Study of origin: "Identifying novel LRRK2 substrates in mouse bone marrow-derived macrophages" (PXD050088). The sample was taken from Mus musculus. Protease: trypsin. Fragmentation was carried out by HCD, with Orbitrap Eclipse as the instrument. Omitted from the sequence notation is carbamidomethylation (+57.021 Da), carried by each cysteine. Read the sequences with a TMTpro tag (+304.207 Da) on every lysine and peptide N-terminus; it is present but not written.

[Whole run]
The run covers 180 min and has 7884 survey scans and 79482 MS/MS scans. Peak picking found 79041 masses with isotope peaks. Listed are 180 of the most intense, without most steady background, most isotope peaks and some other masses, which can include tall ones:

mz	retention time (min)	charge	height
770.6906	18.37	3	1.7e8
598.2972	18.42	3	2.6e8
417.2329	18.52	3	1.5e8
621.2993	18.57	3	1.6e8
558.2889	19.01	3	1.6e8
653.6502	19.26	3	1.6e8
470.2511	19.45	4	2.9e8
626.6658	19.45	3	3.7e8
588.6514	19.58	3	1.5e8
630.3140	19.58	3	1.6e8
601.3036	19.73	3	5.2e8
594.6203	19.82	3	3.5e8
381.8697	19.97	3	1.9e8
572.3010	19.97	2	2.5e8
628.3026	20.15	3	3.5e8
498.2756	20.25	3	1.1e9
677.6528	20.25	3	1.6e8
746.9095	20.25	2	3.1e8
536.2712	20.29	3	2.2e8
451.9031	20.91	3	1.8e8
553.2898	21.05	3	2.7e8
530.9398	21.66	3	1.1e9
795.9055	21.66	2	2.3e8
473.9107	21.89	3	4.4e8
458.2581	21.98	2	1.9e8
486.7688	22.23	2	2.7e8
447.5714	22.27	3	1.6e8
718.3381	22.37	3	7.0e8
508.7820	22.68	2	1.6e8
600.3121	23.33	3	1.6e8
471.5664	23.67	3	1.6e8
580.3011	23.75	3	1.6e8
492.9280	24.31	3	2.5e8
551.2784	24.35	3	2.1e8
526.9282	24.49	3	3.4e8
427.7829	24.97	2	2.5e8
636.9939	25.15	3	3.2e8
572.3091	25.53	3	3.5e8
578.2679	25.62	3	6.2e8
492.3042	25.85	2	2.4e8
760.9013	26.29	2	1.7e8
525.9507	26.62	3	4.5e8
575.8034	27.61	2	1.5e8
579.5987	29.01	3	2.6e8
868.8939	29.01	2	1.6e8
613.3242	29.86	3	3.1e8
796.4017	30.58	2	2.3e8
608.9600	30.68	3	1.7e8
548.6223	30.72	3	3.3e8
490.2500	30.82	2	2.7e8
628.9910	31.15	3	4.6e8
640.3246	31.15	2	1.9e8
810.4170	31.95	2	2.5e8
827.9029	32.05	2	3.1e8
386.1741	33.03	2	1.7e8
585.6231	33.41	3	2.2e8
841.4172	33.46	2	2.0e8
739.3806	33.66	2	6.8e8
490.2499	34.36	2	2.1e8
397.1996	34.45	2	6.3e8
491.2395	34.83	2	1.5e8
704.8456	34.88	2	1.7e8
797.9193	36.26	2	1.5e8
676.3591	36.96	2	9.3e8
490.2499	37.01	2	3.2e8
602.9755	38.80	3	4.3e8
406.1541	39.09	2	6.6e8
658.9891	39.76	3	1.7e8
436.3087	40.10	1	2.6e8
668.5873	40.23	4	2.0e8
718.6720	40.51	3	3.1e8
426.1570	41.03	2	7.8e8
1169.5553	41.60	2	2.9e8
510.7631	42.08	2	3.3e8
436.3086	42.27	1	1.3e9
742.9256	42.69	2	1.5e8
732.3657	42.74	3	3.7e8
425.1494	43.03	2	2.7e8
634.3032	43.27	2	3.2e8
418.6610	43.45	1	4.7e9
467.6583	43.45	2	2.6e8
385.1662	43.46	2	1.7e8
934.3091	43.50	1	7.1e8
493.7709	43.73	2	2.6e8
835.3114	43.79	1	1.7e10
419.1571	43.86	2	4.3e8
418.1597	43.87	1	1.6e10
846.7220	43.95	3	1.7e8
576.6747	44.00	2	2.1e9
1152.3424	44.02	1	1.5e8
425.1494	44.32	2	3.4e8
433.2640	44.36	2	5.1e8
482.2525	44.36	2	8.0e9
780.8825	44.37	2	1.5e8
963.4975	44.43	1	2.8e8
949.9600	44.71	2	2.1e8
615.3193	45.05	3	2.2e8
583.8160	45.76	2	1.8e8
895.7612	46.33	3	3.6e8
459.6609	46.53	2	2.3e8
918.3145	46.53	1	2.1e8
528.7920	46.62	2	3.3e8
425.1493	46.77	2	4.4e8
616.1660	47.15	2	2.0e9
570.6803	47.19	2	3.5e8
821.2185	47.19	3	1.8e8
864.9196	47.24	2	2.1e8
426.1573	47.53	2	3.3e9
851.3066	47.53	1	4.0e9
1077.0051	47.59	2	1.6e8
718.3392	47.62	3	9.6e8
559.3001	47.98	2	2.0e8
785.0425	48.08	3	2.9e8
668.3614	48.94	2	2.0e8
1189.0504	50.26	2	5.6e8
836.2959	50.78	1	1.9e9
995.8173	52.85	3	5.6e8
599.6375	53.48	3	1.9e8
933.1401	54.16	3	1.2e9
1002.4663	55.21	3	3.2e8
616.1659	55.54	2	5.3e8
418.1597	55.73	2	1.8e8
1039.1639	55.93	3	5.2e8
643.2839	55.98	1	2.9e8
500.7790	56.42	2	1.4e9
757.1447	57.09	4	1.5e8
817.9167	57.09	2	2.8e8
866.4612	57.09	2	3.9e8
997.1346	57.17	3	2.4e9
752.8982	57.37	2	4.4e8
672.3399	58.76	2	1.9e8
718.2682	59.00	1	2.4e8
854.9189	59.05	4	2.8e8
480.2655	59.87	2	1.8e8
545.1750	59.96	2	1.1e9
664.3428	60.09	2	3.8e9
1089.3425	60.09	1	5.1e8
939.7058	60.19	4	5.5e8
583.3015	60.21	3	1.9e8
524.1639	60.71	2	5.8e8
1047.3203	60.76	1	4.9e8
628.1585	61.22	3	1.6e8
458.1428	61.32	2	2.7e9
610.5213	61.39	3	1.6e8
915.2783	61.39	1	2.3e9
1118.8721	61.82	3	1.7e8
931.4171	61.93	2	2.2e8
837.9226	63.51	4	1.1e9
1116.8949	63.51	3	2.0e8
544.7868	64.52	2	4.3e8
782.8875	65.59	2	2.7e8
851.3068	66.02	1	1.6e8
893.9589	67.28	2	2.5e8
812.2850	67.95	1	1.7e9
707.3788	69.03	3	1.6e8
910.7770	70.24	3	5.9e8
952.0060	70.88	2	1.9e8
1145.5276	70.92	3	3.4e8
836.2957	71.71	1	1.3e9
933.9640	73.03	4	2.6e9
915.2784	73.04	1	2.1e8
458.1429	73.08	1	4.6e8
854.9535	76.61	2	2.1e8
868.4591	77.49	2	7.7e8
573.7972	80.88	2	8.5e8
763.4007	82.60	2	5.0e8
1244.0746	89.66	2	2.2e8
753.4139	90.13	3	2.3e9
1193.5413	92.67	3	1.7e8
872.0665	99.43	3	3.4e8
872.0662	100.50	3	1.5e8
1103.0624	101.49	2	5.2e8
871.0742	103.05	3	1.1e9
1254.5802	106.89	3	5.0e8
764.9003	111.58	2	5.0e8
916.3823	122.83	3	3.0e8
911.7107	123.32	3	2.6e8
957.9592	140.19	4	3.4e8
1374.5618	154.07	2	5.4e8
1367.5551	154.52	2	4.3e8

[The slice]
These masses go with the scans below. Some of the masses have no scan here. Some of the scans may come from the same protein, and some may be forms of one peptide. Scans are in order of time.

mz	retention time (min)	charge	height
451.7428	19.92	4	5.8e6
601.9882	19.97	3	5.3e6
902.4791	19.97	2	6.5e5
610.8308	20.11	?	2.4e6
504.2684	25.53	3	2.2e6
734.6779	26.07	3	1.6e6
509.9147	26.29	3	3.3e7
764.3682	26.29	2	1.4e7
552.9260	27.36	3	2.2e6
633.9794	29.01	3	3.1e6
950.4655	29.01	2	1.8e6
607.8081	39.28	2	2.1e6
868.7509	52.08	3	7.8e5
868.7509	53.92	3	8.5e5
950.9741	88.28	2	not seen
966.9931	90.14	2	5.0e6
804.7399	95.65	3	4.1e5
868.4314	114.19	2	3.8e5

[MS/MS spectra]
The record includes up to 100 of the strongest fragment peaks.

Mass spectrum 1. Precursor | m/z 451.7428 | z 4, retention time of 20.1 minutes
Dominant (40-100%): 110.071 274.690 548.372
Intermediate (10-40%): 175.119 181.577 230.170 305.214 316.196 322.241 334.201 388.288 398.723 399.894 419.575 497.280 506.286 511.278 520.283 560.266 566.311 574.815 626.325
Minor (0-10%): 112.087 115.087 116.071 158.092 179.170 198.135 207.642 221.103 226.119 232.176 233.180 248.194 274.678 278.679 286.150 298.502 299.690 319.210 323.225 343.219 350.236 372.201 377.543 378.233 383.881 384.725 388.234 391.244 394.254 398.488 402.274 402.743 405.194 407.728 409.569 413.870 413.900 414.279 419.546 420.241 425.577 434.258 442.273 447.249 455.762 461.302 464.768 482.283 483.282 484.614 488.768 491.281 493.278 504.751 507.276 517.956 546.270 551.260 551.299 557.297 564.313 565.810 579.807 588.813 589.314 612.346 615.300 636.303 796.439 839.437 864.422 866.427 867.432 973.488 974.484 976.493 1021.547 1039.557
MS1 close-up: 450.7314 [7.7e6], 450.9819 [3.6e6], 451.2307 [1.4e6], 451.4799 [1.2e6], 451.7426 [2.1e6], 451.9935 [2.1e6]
Peak assignments: 548.372 (y2), 274.690 (y2++), 343.219 (y3++), 442.273 (b1), 299.690 (b2++), 560.266 (b6++), 334.201 (b3-H3PO4++), 796.439 (b4-H3PO4), 398.723 (b4-H3PO4++), 1021.547 (b6-H3PO4), 511.278 (b6-H3PO4++), 551.260 (b6-H2O++), 579.807 (b7-H3PO4++), 414.279 (a1), 110.071 (immonium H), 112.087 (immonium R-NH3), 305.214 (tag ion)
Ranked matches:
* HRS(ph)EPQHPK	99%
From: Pleckstrin homology domain-containing family A member 2 (Plekha2, Q9ERS5)

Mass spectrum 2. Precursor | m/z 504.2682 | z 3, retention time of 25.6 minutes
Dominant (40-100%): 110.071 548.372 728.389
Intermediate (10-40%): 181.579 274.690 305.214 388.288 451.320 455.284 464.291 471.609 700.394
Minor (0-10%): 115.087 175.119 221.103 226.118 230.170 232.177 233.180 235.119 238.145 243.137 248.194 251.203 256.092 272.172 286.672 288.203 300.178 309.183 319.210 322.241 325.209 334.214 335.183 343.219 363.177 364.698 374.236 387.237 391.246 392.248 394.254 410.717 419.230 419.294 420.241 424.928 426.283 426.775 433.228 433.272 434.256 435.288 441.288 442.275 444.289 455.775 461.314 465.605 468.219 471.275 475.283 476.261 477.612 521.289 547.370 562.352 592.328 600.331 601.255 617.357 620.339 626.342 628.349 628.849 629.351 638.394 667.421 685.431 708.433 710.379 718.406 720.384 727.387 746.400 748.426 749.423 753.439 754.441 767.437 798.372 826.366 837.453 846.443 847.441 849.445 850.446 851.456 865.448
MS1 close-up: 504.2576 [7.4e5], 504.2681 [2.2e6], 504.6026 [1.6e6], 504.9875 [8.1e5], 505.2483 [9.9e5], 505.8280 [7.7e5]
Relative to scan 1, this peptide measures about 293.16 Da lighter. Recurring here: that scan's y2, y2++ and y3++.
Peak assignments: 451.320 (y1), 548.372 (y2), 274.690 (y2++), 685.431 (y3), 343.219 (y3++), 455.775 (y5++), 601.255 (b2), 826.366 (b4), 667.421 (y3-H2O), 600.331 (b3-H3PO4), 728.389 (b4-H3PO4), 865.448 (b5-H3PO4), 433.228 (b5-H3PO4++), 798.372 (a4), 471.609 (parent-H3PO4+++), 226.118 (internal-PQ), 235.119 (internal-HP), 363.177 (internal-PQH), 110.071 (immonium H), 305.214 (tag ion)
Ranked matches:
* S(ph)EPQHPK	99%
From: Pleckstrin homology domain-containing family A member 2 (Plekha2, Q9ERS5)

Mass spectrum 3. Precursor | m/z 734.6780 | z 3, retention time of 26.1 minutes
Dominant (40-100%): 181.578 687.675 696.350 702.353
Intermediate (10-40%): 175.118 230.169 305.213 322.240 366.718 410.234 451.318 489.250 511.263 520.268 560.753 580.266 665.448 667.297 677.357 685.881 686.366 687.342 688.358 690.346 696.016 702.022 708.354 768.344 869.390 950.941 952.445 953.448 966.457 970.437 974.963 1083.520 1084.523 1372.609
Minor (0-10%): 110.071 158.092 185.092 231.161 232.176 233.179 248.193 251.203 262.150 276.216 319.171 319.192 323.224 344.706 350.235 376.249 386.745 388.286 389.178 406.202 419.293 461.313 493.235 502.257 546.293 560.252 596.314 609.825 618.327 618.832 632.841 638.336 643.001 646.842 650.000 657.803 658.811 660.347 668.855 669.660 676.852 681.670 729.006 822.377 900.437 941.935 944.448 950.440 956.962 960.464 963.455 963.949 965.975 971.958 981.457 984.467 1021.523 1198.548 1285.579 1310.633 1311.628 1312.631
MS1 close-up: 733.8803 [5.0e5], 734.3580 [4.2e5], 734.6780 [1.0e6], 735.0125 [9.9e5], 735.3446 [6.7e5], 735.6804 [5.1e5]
Peak assignments: 175.118 (y1), 262.150 (y2), 319.171 (y3), 406.202 (y4), 493.235 (y5), 580.266 (y6), 667.297 (y7), 768.344 (y8), 869.390 (y9), 970.437 (y10), 1083.520 (y11), 1198.548 (y12), 1285.579 (y13), 1372.609 (y14), 461.313 (b1), 231.161 (b1++), 560.252 (b7++), 158.092 (y1-NH3), 389.178 (y4-NH3), 366.718 (b4-H3PO4++), 410.234 (b5-H3PO4++), 1021.523 (b7-H3PO4), 511.263 (b7-H3PO4++), 618.327 (b9-H3PO4++), 668.855 (b10-H3PO4++), 702.022 (parent-H3PO4+++), 729.006 (parent-NH3+++), 305.213 (tag ion), 560.753 (b7++ isotope), 618.832 (b9-H3PO4++ isotope), 1084.523 (y11 isotope)
Ranked matches:
* RTTS(ph)SSDLTTTSSSSGSR	75%
* RTT(ph)SSSDLTTTSSSSGSR	15%
* RT(ph)TSSSDLTTTSSSSGSR	5%
These differ only in where the modification sits.
From: DDB1- and CUL4-associated factor 10 (Dcaf10, A2AKB9)

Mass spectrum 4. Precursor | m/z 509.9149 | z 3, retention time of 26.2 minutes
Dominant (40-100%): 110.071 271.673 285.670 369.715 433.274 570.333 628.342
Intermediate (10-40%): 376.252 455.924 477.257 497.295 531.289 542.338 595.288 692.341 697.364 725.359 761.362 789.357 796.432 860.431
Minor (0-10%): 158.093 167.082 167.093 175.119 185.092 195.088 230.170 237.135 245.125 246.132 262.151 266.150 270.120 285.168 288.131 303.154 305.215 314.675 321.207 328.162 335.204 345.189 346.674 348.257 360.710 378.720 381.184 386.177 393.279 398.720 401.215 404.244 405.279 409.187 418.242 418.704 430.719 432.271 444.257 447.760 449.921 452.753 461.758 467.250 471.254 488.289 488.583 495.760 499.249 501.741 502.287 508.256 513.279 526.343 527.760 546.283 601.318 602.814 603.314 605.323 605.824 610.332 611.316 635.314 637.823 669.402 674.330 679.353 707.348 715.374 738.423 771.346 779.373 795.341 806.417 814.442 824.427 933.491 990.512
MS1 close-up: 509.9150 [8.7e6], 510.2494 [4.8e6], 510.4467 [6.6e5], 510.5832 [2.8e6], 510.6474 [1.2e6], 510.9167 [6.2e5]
Peak assignments: 175.119 (y1), 262.151 (y2), 409.187 (y3), 508.256 (y4), 595.288 (y5), 692.341 (y6), 346.674 (y6++), 376.252 (b1), 433.274 (b2), 570.333 (b3), 285.670 (b3++), 669.402 (b4), 335.204 (b4++), 418.704 (b5++), 158.093 (y1-NH3), 245.125 (y2-NH3), 345.189 (y3-CH4SO), 444.257 (y4-CH4SO), 531.289 (y5-CH4SO), 628.342 (y6-CH4SO), 674.330 (y6-H2O), 314.675 (y6-CH4SO++), 761.362 (y7-H3PO4), 795.341 (y7-CH4SO), 381.184 (y7-H3PO4++), 860.431 (y8-H3PO4), 430.719 (y8-H3PO4++), 499.249 (y9-H3PO4++), 527.760 (y10-H3PO4++), 738.423 (b5-H3PO4), 369.715 (b5-H3PO4++), 418.242 (b6-H3PO4++), 461.758 (b7-H3PO4++), 501.741 (b7-H2O++), 348.257 (a1), 405.279 (a2), 542.338 (a3), 477.257 (parent-H3PO4+++), 488.583 (parent-CH4SO+++), 167.082 (internal-PS-H2O), 167.093 (internal-GH-CO), 185.092 (internal-PS), 195.088 (internal-GH), 237.135 (internal-HV), 110.071 (immonium H), 305.215 (tag ion)
Ranked matches:
* AGHVS(ph)PSVM(ox)SR	99%
From: Paired immunoglobulin-like receptor B (Pirb, P97484)

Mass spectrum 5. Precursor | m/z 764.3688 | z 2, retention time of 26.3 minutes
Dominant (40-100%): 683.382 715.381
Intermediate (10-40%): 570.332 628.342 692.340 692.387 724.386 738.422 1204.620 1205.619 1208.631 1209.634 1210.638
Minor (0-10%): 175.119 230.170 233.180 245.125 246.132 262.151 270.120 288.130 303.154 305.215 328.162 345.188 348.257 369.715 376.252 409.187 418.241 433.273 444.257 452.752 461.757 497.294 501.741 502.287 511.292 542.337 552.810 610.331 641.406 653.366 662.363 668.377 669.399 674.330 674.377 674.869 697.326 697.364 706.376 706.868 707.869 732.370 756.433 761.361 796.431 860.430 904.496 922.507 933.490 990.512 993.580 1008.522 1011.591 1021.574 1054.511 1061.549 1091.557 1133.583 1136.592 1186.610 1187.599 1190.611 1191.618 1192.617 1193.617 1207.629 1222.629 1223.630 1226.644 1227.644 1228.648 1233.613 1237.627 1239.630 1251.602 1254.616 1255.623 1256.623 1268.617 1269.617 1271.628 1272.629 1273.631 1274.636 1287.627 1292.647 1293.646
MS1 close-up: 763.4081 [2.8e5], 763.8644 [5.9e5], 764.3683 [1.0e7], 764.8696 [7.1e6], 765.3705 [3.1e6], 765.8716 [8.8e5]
Same neutral mass as scan 4, in a different charge state and at about the same time. The peaks in common include that scan's b1, b2, b3, b4, y1, y2, y3 and y6.
Peak assignments: 175.119 (y1), 262.151 (y2), 409.187 (y3), 692.340 (y6), 376.252 (b1), 433.273 (b2), 570.332 (b3), 669.399 (b4), 245.125 (y2-NH3), 345.188 (y3-CH4SO), 444.257 (y4-CH4SO), 628.342 (y6-CH4SO), 674.330 (y6-H2O), 761.361 (y7-H3PO4), 860.430 (y8-H3PO4), 1054.511 (y10-H3PO4), 738.422 (b5-H3PO4), 369.715 (b5-H3PO4++), 418.241 (b6-H3PO4++), 922.507 (b7-H3PO4), 461.757 (b7-H3PO4++), 501.741 (b7-H2O++), 1021.574 (b8-H3PO4), 511.292 (b8-H3PO4++), 348.257 (a1), 542.337 (a3), 641.406 (a4), 715.381 (parent-H3PO4++), 732.370 (parent-CH4SO++), 305.215 (tag ion)
Ranked matches:
* AGHVS(ph)PSVM(ox)SR	99%
From: Paired immunoglobulin-like receptor B (Pirb, P97484)

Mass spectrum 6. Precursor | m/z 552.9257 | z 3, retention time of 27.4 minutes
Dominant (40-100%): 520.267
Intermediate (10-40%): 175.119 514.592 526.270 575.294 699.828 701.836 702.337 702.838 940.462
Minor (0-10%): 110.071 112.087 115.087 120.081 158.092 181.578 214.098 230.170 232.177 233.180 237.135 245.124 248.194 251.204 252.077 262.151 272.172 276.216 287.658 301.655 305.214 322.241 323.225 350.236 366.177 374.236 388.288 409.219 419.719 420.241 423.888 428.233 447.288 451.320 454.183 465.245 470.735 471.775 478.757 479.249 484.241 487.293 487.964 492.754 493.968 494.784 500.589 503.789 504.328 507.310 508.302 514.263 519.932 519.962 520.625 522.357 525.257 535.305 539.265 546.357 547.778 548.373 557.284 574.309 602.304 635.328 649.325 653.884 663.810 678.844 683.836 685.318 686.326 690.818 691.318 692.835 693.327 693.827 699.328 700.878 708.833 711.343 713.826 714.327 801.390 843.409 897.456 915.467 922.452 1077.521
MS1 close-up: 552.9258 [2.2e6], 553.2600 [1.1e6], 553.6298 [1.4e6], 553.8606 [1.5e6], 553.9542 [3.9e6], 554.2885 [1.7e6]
Peak assignments: 175.119 (y1), 262.151 (y2), 409.219 (y3), 465.245 (b1), 602.304 (b2), 301.655 (b2++), 428.233 (b4++), 492.754 (b5++), 158.092 (y1-NH3), 245.124 (y2-NH3), 575.294 (y5-H3PO4), 479.249 (y8-H3PO4++), 547.778 (y9-H3PO4++), 419.719 (b4-NH3++), 484.241 (b5-NH3++), 649.325 (b8-H3PO4++), 692.835 (b9-H3PO4++), 574.309 (a2), 520.267 (parent-H3PO4+++), 110.071 (immonium H), 112.087 (immonium R-NH3), 120.081 (immonium F), 305.214 (tag ion)
Ranked matches:
* CHPREPS(ph)FSR	99%
From: Pleckstrin homology domain-containing family A member 2 (Plekha2, Q9ERS5)

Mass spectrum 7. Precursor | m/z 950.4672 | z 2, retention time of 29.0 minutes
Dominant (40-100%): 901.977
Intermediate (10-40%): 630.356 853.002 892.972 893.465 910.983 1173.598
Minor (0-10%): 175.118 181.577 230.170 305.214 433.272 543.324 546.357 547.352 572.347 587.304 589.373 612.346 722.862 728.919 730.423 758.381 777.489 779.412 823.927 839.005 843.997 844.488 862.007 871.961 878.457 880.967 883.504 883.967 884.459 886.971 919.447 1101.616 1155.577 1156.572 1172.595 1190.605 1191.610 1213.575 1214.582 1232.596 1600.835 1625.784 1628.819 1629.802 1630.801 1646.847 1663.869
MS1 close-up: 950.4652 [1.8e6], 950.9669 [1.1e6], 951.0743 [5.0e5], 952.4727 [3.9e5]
Peak assignments: 175.118 (y1), 543.324 (y5), 630.356 (y6), 919.447 (y9), 433.272 (b1), 589.373 (b2), 612.346 (y6-H2O), 1213.575 (y12-H3PO4), 572.347 (b2-NH3), 883.504 (b5-H3PO4), 1172.595 (b8-H3PO4), 305.214 (tag ion)
Ranked matches:
* QRPQS(ph)SSDSPSALR	85%
From: Isoform 2 of Serine/threonine-protein kinase pim-1 (Pim1, P06803-2)

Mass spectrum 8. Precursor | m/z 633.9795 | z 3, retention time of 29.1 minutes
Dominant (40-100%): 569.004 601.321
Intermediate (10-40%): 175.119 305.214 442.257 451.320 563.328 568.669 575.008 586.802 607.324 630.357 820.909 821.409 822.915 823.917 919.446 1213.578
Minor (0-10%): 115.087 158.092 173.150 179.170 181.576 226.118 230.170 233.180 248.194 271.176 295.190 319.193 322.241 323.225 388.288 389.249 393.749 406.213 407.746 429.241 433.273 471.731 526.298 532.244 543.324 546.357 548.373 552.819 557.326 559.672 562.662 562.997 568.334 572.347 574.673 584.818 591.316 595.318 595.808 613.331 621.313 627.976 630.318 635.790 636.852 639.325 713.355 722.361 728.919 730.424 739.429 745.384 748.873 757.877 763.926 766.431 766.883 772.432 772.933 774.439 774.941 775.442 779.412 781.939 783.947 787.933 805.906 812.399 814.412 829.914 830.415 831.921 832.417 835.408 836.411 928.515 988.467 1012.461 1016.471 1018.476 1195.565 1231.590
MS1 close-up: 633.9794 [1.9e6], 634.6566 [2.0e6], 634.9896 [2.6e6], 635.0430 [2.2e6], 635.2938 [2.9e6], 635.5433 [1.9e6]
The same neutral mass as scan 7, in a different charge state and at about the same time. Shared peaks include scan 7's b1, y1, y5, y6 and y9.
Peak assignments: 175.119 (y1), 543.324 (y5), 630.357 (y6), 745.384 (y7), 832.417 (y8), 919.446 (y9), 433.273 (b1), 295.190 (b2++), 407.746 (b4++), 635.790 (b8++), 158.092 (y1-NH3), 271.176 (y2-NH3), 429.241 (y4-NH3), 526.298 (y5-NH3), 613.331 (y6-NH3), 814.412 (y8-H2O), 988.467 (y10-H3PO4), 1213.578 (y12-H3PO4), 572.347 (b2-NH3), 442.257 (b5-H3PO4++), 586.802 (b8-H3PO4++), 630.318 (b9-H3PO4++), 722.361 (b11-H3PO4++), 757.877 (b12-H3PO4++), 601.321 (parent-H3PO4+++), 627.976 (parent-H2O+++), 305.214 (tag ion)
Ranked matches:
* QRPQS(ph)SSDSPSALR	98%
From: Isoform 2 of Serine/threonine-protein kinase pim-1 (Pim1, P06803-2)

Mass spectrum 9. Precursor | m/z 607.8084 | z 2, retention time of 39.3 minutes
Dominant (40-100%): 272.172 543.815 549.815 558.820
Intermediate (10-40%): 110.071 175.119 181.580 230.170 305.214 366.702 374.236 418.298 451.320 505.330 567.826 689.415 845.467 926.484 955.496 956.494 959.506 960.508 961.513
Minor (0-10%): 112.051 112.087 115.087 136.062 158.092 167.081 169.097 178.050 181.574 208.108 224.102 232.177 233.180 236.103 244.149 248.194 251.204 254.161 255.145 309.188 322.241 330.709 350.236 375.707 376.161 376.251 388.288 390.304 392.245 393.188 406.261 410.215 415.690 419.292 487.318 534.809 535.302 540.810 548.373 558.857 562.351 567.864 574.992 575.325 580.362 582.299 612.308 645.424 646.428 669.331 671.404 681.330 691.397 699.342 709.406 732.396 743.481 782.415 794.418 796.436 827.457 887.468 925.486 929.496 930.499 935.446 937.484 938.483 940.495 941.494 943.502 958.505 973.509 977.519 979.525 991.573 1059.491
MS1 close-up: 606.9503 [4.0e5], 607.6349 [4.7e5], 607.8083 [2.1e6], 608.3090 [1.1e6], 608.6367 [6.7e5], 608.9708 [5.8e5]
Peak assignments: 175.119 (y1), 272.172 (y2), 418.298 (b1), 505.330 (b2), 689.415 (b4), 158.092 (y1-NH3), 254.161 (y2-H2O), 255.145 (y2-NH3), 612.308 (y6-H3PO4), 699.342 (y7-H3PO4), 487.318 (b2-H2O), 671.404 (b4-H2O), 845.467 (b6-H3PO4), 390.304 (a1), 558.820 (parent-H3PO4++), 112.087 (immonium R-NH3), 305.214 (tag ion)
Ranked matches:
* LSPSSS(ph)PR	75%
From: DDB1- and CUL4-associated factor 10 (Dcaf10, A2AKB9), if the peptide is right

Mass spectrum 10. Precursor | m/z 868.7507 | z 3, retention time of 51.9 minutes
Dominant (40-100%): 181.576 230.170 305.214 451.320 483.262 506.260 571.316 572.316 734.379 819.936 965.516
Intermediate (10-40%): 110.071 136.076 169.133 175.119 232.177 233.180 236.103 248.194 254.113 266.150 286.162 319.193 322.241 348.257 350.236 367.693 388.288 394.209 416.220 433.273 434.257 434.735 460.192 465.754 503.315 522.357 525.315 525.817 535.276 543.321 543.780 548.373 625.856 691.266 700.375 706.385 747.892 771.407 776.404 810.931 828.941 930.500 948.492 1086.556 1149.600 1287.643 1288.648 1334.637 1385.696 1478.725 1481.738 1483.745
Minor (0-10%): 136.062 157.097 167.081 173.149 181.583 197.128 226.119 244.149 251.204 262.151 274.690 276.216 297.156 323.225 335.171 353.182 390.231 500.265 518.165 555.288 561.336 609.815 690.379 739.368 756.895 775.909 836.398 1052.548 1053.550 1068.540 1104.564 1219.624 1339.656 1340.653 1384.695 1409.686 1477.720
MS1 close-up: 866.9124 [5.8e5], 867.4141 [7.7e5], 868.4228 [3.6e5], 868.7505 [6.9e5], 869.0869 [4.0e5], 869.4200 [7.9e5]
Peak assignments: 175.119 (y1), 262.151 (y2), 572.316 (y6), 700.375 (y7), 771.407 (y8), 434.735 (y9++), 965.516 (y10), 483.262 (y10++), 1052.548 (y11), 1149.600 (y12), 434.257 (b1), 571.316 (b2), 286.162 (b2++), 734.379 (b3), 367.693 (b3++), 416.220 (b4++), 930.500 (b5), 465.754 (b5++), 1104.564 (b7), 1288.648 (b9), 555.288 (y6-NH3), 948.492 (y10-NH3), 609.815 (y13-H3PO4++), 500.265 (b6-H2O++), 1086.556 (b7-H2O), 543.780 (b7-H2O++), 543.321 (a2), 706.385 (a3), 157.097 (internal-GV), 169.133 (internal-PV-CO), 197.128 (internal-PV), 226.119 (internal-QP), 266.150 (internal-PPA), 297.156 (internal-PAQ), 353.182 (internal-SPPA), 394.209 (internal-PPAQ), 110.071 (immonium H), 136.076 (immonium Y), 305.214 (tag ion), 1053.550 (y11 isotope)
Ranked matches:
* EHYPVSSPSS(ph)PSPPAQPGGVSR	80%
* EHYPVS(ph)SPSSPSPPAQPGGVSR	10%
These differ only in where the modification sits.
From: Ankyrin repeat domain-containing protein 17 (Ankrd17, Q99NH0)

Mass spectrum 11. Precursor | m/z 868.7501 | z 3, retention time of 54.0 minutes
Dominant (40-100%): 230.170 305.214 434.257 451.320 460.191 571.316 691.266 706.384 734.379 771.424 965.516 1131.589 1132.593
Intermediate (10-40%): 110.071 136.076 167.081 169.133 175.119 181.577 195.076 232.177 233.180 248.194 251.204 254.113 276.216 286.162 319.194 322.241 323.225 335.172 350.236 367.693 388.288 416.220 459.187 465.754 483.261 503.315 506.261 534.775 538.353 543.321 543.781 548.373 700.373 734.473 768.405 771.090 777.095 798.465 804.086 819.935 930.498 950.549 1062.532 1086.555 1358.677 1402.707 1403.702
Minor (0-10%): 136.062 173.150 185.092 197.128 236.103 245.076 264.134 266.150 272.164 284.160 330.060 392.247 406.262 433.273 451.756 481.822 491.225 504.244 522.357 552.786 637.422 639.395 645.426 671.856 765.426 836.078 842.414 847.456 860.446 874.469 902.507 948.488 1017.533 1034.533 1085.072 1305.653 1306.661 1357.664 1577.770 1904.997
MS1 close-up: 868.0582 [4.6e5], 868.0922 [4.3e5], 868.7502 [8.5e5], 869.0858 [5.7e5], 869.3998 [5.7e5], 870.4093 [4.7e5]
Peak assignments: 175.119 (y1), 700.373 (y7), 965.516 (y10), 483.261 (y10++), 434.257 (b1), 571.316 (b2), 286.162 (b2++), 734.379 (b3), 367.693 (b3++), 416.220 (b4++), 930.498 (b5), 465.754 (b5++), 1017.533 (b6), 552.786 (b7++), 948.488 (y10-NH3), 1034.533 (y11-H3PO4), 1131.589 (y12-H3PO4), 1305.653 (y14-H3PO4), 1402.707 (y15-H3PO4), 1086.555 (b7-H2O), 543.781 (b7-H2O++), 1357.664 (b10-H2O), 406.262 (a1), 543.321 (a2), 706.384 (a3), 902.507 (a5), 266.150 (internal-PPA), 284.160 (internal-PVS), 110.071 (immonium H), 136.076 (immonium Y), 305.214 (tag ion), 1132.593 (y12-H3PO4 isotope), 1306.661 (y14-H3PO4 isotope), 1358.677 (b10-H2O isotope), 1403.702 (y15-H3PO4 isotope)
Ranked matches:
* EHYPVSSPSSPS(ph)PPAQPGGVSR	80%
* EHYPVSSPSS(ph)PSPPAQPGGVSR	5%
* EHYPVSS(ph)PSSPSPPAQPGGVSR	5%
These differ only in where the modification sits.
From: Ankyrin repeat domain-containing protein 17 (Ankrd17, Q99NH0)

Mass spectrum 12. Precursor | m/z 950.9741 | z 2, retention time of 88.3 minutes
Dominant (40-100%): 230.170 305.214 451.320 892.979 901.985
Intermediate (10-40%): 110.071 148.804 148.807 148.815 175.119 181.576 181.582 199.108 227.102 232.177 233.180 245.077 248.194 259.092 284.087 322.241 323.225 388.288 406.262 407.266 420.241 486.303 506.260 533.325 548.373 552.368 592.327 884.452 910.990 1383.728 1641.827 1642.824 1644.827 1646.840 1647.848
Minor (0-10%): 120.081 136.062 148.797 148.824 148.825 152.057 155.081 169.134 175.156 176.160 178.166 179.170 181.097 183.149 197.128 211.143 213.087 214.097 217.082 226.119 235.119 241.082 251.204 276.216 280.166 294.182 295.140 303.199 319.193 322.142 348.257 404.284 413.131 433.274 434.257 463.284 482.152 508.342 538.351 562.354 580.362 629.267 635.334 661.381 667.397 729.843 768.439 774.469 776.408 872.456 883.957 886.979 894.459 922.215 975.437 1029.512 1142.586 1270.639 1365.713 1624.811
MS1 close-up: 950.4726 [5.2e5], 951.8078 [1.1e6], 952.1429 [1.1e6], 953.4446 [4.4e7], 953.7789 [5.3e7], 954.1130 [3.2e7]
Peak assignments: 175.119 (y1), 486.303 (y4), 420.241 (b1), 533.325 (b2), 661.381 (b3), 774.469 (b4), 305.214 (tag ion)
Ranked matches:
* DLQLS(ph)SGAEEPITR with an M+1 precursor	45%
* DLQLSS(ph)GAEEPITR with an M+1 precursor	40%
These differ only in where the modification sits.
From: Paired immunoglobulin-like receptor B (Pirb, P97484)

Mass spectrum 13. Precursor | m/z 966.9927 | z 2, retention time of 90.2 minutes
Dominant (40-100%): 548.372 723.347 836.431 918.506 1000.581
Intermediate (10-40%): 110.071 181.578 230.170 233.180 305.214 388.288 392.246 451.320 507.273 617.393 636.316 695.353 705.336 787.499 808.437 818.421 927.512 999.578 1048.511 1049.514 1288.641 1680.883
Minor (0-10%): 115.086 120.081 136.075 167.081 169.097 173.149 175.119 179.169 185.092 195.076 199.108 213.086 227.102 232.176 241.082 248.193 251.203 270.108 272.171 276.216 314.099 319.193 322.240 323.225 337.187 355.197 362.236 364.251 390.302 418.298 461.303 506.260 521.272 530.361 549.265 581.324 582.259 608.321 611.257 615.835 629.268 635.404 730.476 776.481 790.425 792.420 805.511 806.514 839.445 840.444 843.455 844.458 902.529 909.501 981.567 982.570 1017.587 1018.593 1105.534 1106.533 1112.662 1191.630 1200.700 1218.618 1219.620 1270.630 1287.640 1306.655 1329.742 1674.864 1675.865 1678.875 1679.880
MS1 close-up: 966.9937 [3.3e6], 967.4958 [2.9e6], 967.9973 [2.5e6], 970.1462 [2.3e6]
Peak assignments: 451.320 (y1), 548.372 (y2), 392.246 (b1), 507.273 (b2), 636.316 (b3), 723.347 (b4), 836.431 (b5), 1048.511 (b7), 1105.534 (b8), 1218.618 (b9), 530.361 (y2-H2O), 617.393 (y3-H3PO4), 730.476 (y4-H3PO4), 787.499 (y5-H3PO4), 902.529 (y6-H3PO4), 999.578 (y7-H3PO4), 1112.662 (y8-H3PO4), 705.336 (b4-H2O), 818.421 (b5-H2O), 1287.640 (b10-H3PO4), 364.251 (a1), 608.321 (a3), 695.353 (a4), 808.437 (a5), 185.092 (internal-PD-CO), 213.086 (internal-PD), 270.108 (internal-PDG), 305.214 (tag ion)
Ranked matches:
* SDESLPDGLS(ph)PK	99%
From: RING finger protein 214 (Rnf214, Q8BFU3)

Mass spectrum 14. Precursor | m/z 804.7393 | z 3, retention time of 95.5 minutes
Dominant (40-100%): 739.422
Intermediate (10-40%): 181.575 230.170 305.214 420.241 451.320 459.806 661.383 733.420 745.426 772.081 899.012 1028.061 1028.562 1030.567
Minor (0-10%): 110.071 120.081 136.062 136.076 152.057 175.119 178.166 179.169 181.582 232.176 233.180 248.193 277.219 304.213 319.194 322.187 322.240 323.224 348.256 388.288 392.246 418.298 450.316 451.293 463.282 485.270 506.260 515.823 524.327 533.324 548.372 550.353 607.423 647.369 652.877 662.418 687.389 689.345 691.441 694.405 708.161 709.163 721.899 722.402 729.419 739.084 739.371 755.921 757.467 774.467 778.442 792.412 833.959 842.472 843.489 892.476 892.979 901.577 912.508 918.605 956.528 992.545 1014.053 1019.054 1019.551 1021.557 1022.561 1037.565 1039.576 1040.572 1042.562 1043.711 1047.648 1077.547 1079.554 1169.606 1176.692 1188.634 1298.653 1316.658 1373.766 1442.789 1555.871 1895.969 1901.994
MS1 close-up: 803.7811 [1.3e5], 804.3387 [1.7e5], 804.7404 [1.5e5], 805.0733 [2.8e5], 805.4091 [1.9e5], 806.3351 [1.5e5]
Peak assignments: 451.320 (y1), 607.423 (y2), 304.213 (y2++), 918.605 (y5), 459.806 (y5++), 1047.648 (y6), 524.327 (y6++), 1176.692 (y7), 652.877 (y9++), 420.241 (b1), 533.324 (b2), 661.383 (b3), 774.467 (b4), 691.441 (y3-NH3), 901.577 (y5-NH3), 451.293 (y5-NH3++), 1373.766 (y10-H3PO4), 687.389 (y10-H3PO4++), 843.489 (b5-H3PO4), 392.246 (a1), 772.081 (parent-H3PO4+++), 305.214 (tag ion)
Ranked matches:
* DLQLS(ph)S(ph)GAEEPITRK	99%
From: Paired immunoglobulin-like receptor B (Pirb, P97484)

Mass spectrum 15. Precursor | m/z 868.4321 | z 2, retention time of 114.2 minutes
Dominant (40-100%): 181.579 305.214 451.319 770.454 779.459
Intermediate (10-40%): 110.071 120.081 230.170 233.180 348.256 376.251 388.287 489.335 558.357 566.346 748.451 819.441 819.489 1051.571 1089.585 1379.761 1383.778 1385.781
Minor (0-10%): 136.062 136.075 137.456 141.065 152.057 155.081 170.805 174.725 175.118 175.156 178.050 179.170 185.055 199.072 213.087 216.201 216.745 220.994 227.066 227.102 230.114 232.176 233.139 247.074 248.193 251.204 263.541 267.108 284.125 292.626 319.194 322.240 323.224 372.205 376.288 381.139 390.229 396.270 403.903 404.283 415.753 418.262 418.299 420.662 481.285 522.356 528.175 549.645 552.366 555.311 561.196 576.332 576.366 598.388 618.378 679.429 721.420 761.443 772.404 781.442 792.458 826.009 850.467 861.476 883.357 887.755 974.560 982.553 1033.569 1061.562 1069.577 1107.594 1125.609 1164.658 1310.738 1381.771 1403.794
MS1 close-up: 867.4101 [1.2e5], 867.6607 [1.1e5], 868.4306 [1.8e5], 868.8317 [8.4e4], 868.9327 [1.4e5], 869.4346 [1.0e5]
Peak assignments: 451.319 (y1), 566.346 (y2), 679.429 (y3), 376.251 (b1), 489.335 (b2), 748.451 (y4-H3PO4), 819.489 (y5-H3PO4), 982.553 (y6-H3PO4), 558.357 (b3-H3PO4), 721.420 (b4-H3PO4), 792.458 (b5-H3PO4), 348.256 (a1), 819.441 (parent-H3PO4++), 136.075 (immonium Y), 305.214 (tag ion)
Ranked matches:
* ALS(ph)YAS(ph)LDK	99%
From: Rapamycin-insensitive companion of mTOR (Rictor, Q6QI06)

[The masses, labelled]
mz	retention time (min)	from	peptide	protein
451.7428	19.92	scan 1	HRS(ph)EPQHPK	Plekha2
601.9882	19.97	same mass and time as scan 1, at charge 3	HRS(ph)EPQHPK	Plekha2
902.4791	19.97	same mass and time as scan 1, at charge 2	HRS(ph)EPQHPK	Plekha2
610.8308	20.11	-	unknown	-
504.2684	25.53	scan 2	S(ph)EPQHPK	Plekha2
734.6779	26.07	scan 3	RTTS(ph)SSDLTTTSSSSGSR (site uncertain)	Dcaf10
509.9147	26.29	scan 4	AGHVS(ph)PSVM(ox)SR	Pirb
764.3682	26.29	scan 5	AGHVS(ph)PSVM(ox)SR	Pirb
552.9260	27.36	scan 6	CHPREPS(ph)FSR	Plekha2
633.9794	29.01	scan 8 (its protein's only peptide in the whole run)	QRPQS(ph)SSDSPSALR	Pim1 (rests on one peptide)
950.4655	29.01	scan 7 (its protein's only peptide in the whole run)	QRPQS(ph)SSDSPSALR	Pim1 (rests on one peptide)
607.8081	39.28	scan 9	LSPSSS(ph)PR (uncertain)	Dcaf10, if the peptide is right
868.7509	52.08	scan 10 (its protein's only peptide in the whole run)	EHYPVSSPSS(ph)PSPPAQPGGVSR (site uncertain)	Ankrd17 (rests on one peptide)
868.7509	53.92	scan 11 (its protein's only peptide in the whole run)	EHYPVSSPSSPS(ph)PPAQPGGVSR (site uncertain)	Ankrd17 (rests on one peptide)
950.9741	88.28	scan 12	DLQLS(ph)SGAEEPITR with an M+1 precursor (site uncertain)	Pirb
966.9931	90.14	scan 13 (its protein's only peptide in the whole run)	SDESLPDGLS(ph)PK	Rnf214 (rests on one peptide)
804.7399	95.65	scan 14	DLQLS(ph)S(ph)GAEEPITRK	Pirb
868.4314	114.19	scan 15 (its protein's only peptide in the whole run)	ALS(ph)YAS(ph)LDK	Rictor (rests on one peptide)

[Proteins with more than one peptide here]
- Scans 1, 2 and 6: 3 peptides of Pleckstrin homology domain-containing family A member 2 (Plekha2, Q9ERS5). These scans cover residues 302-311 and 399-407 of its 425 residues.
- Scans 4, 5, 12 and 14: 3 peptides of Paired immunoglobulin-like receptor B (Pirb, P97484). These scans cover residues 680-694 and 753-763 of its 841 residues.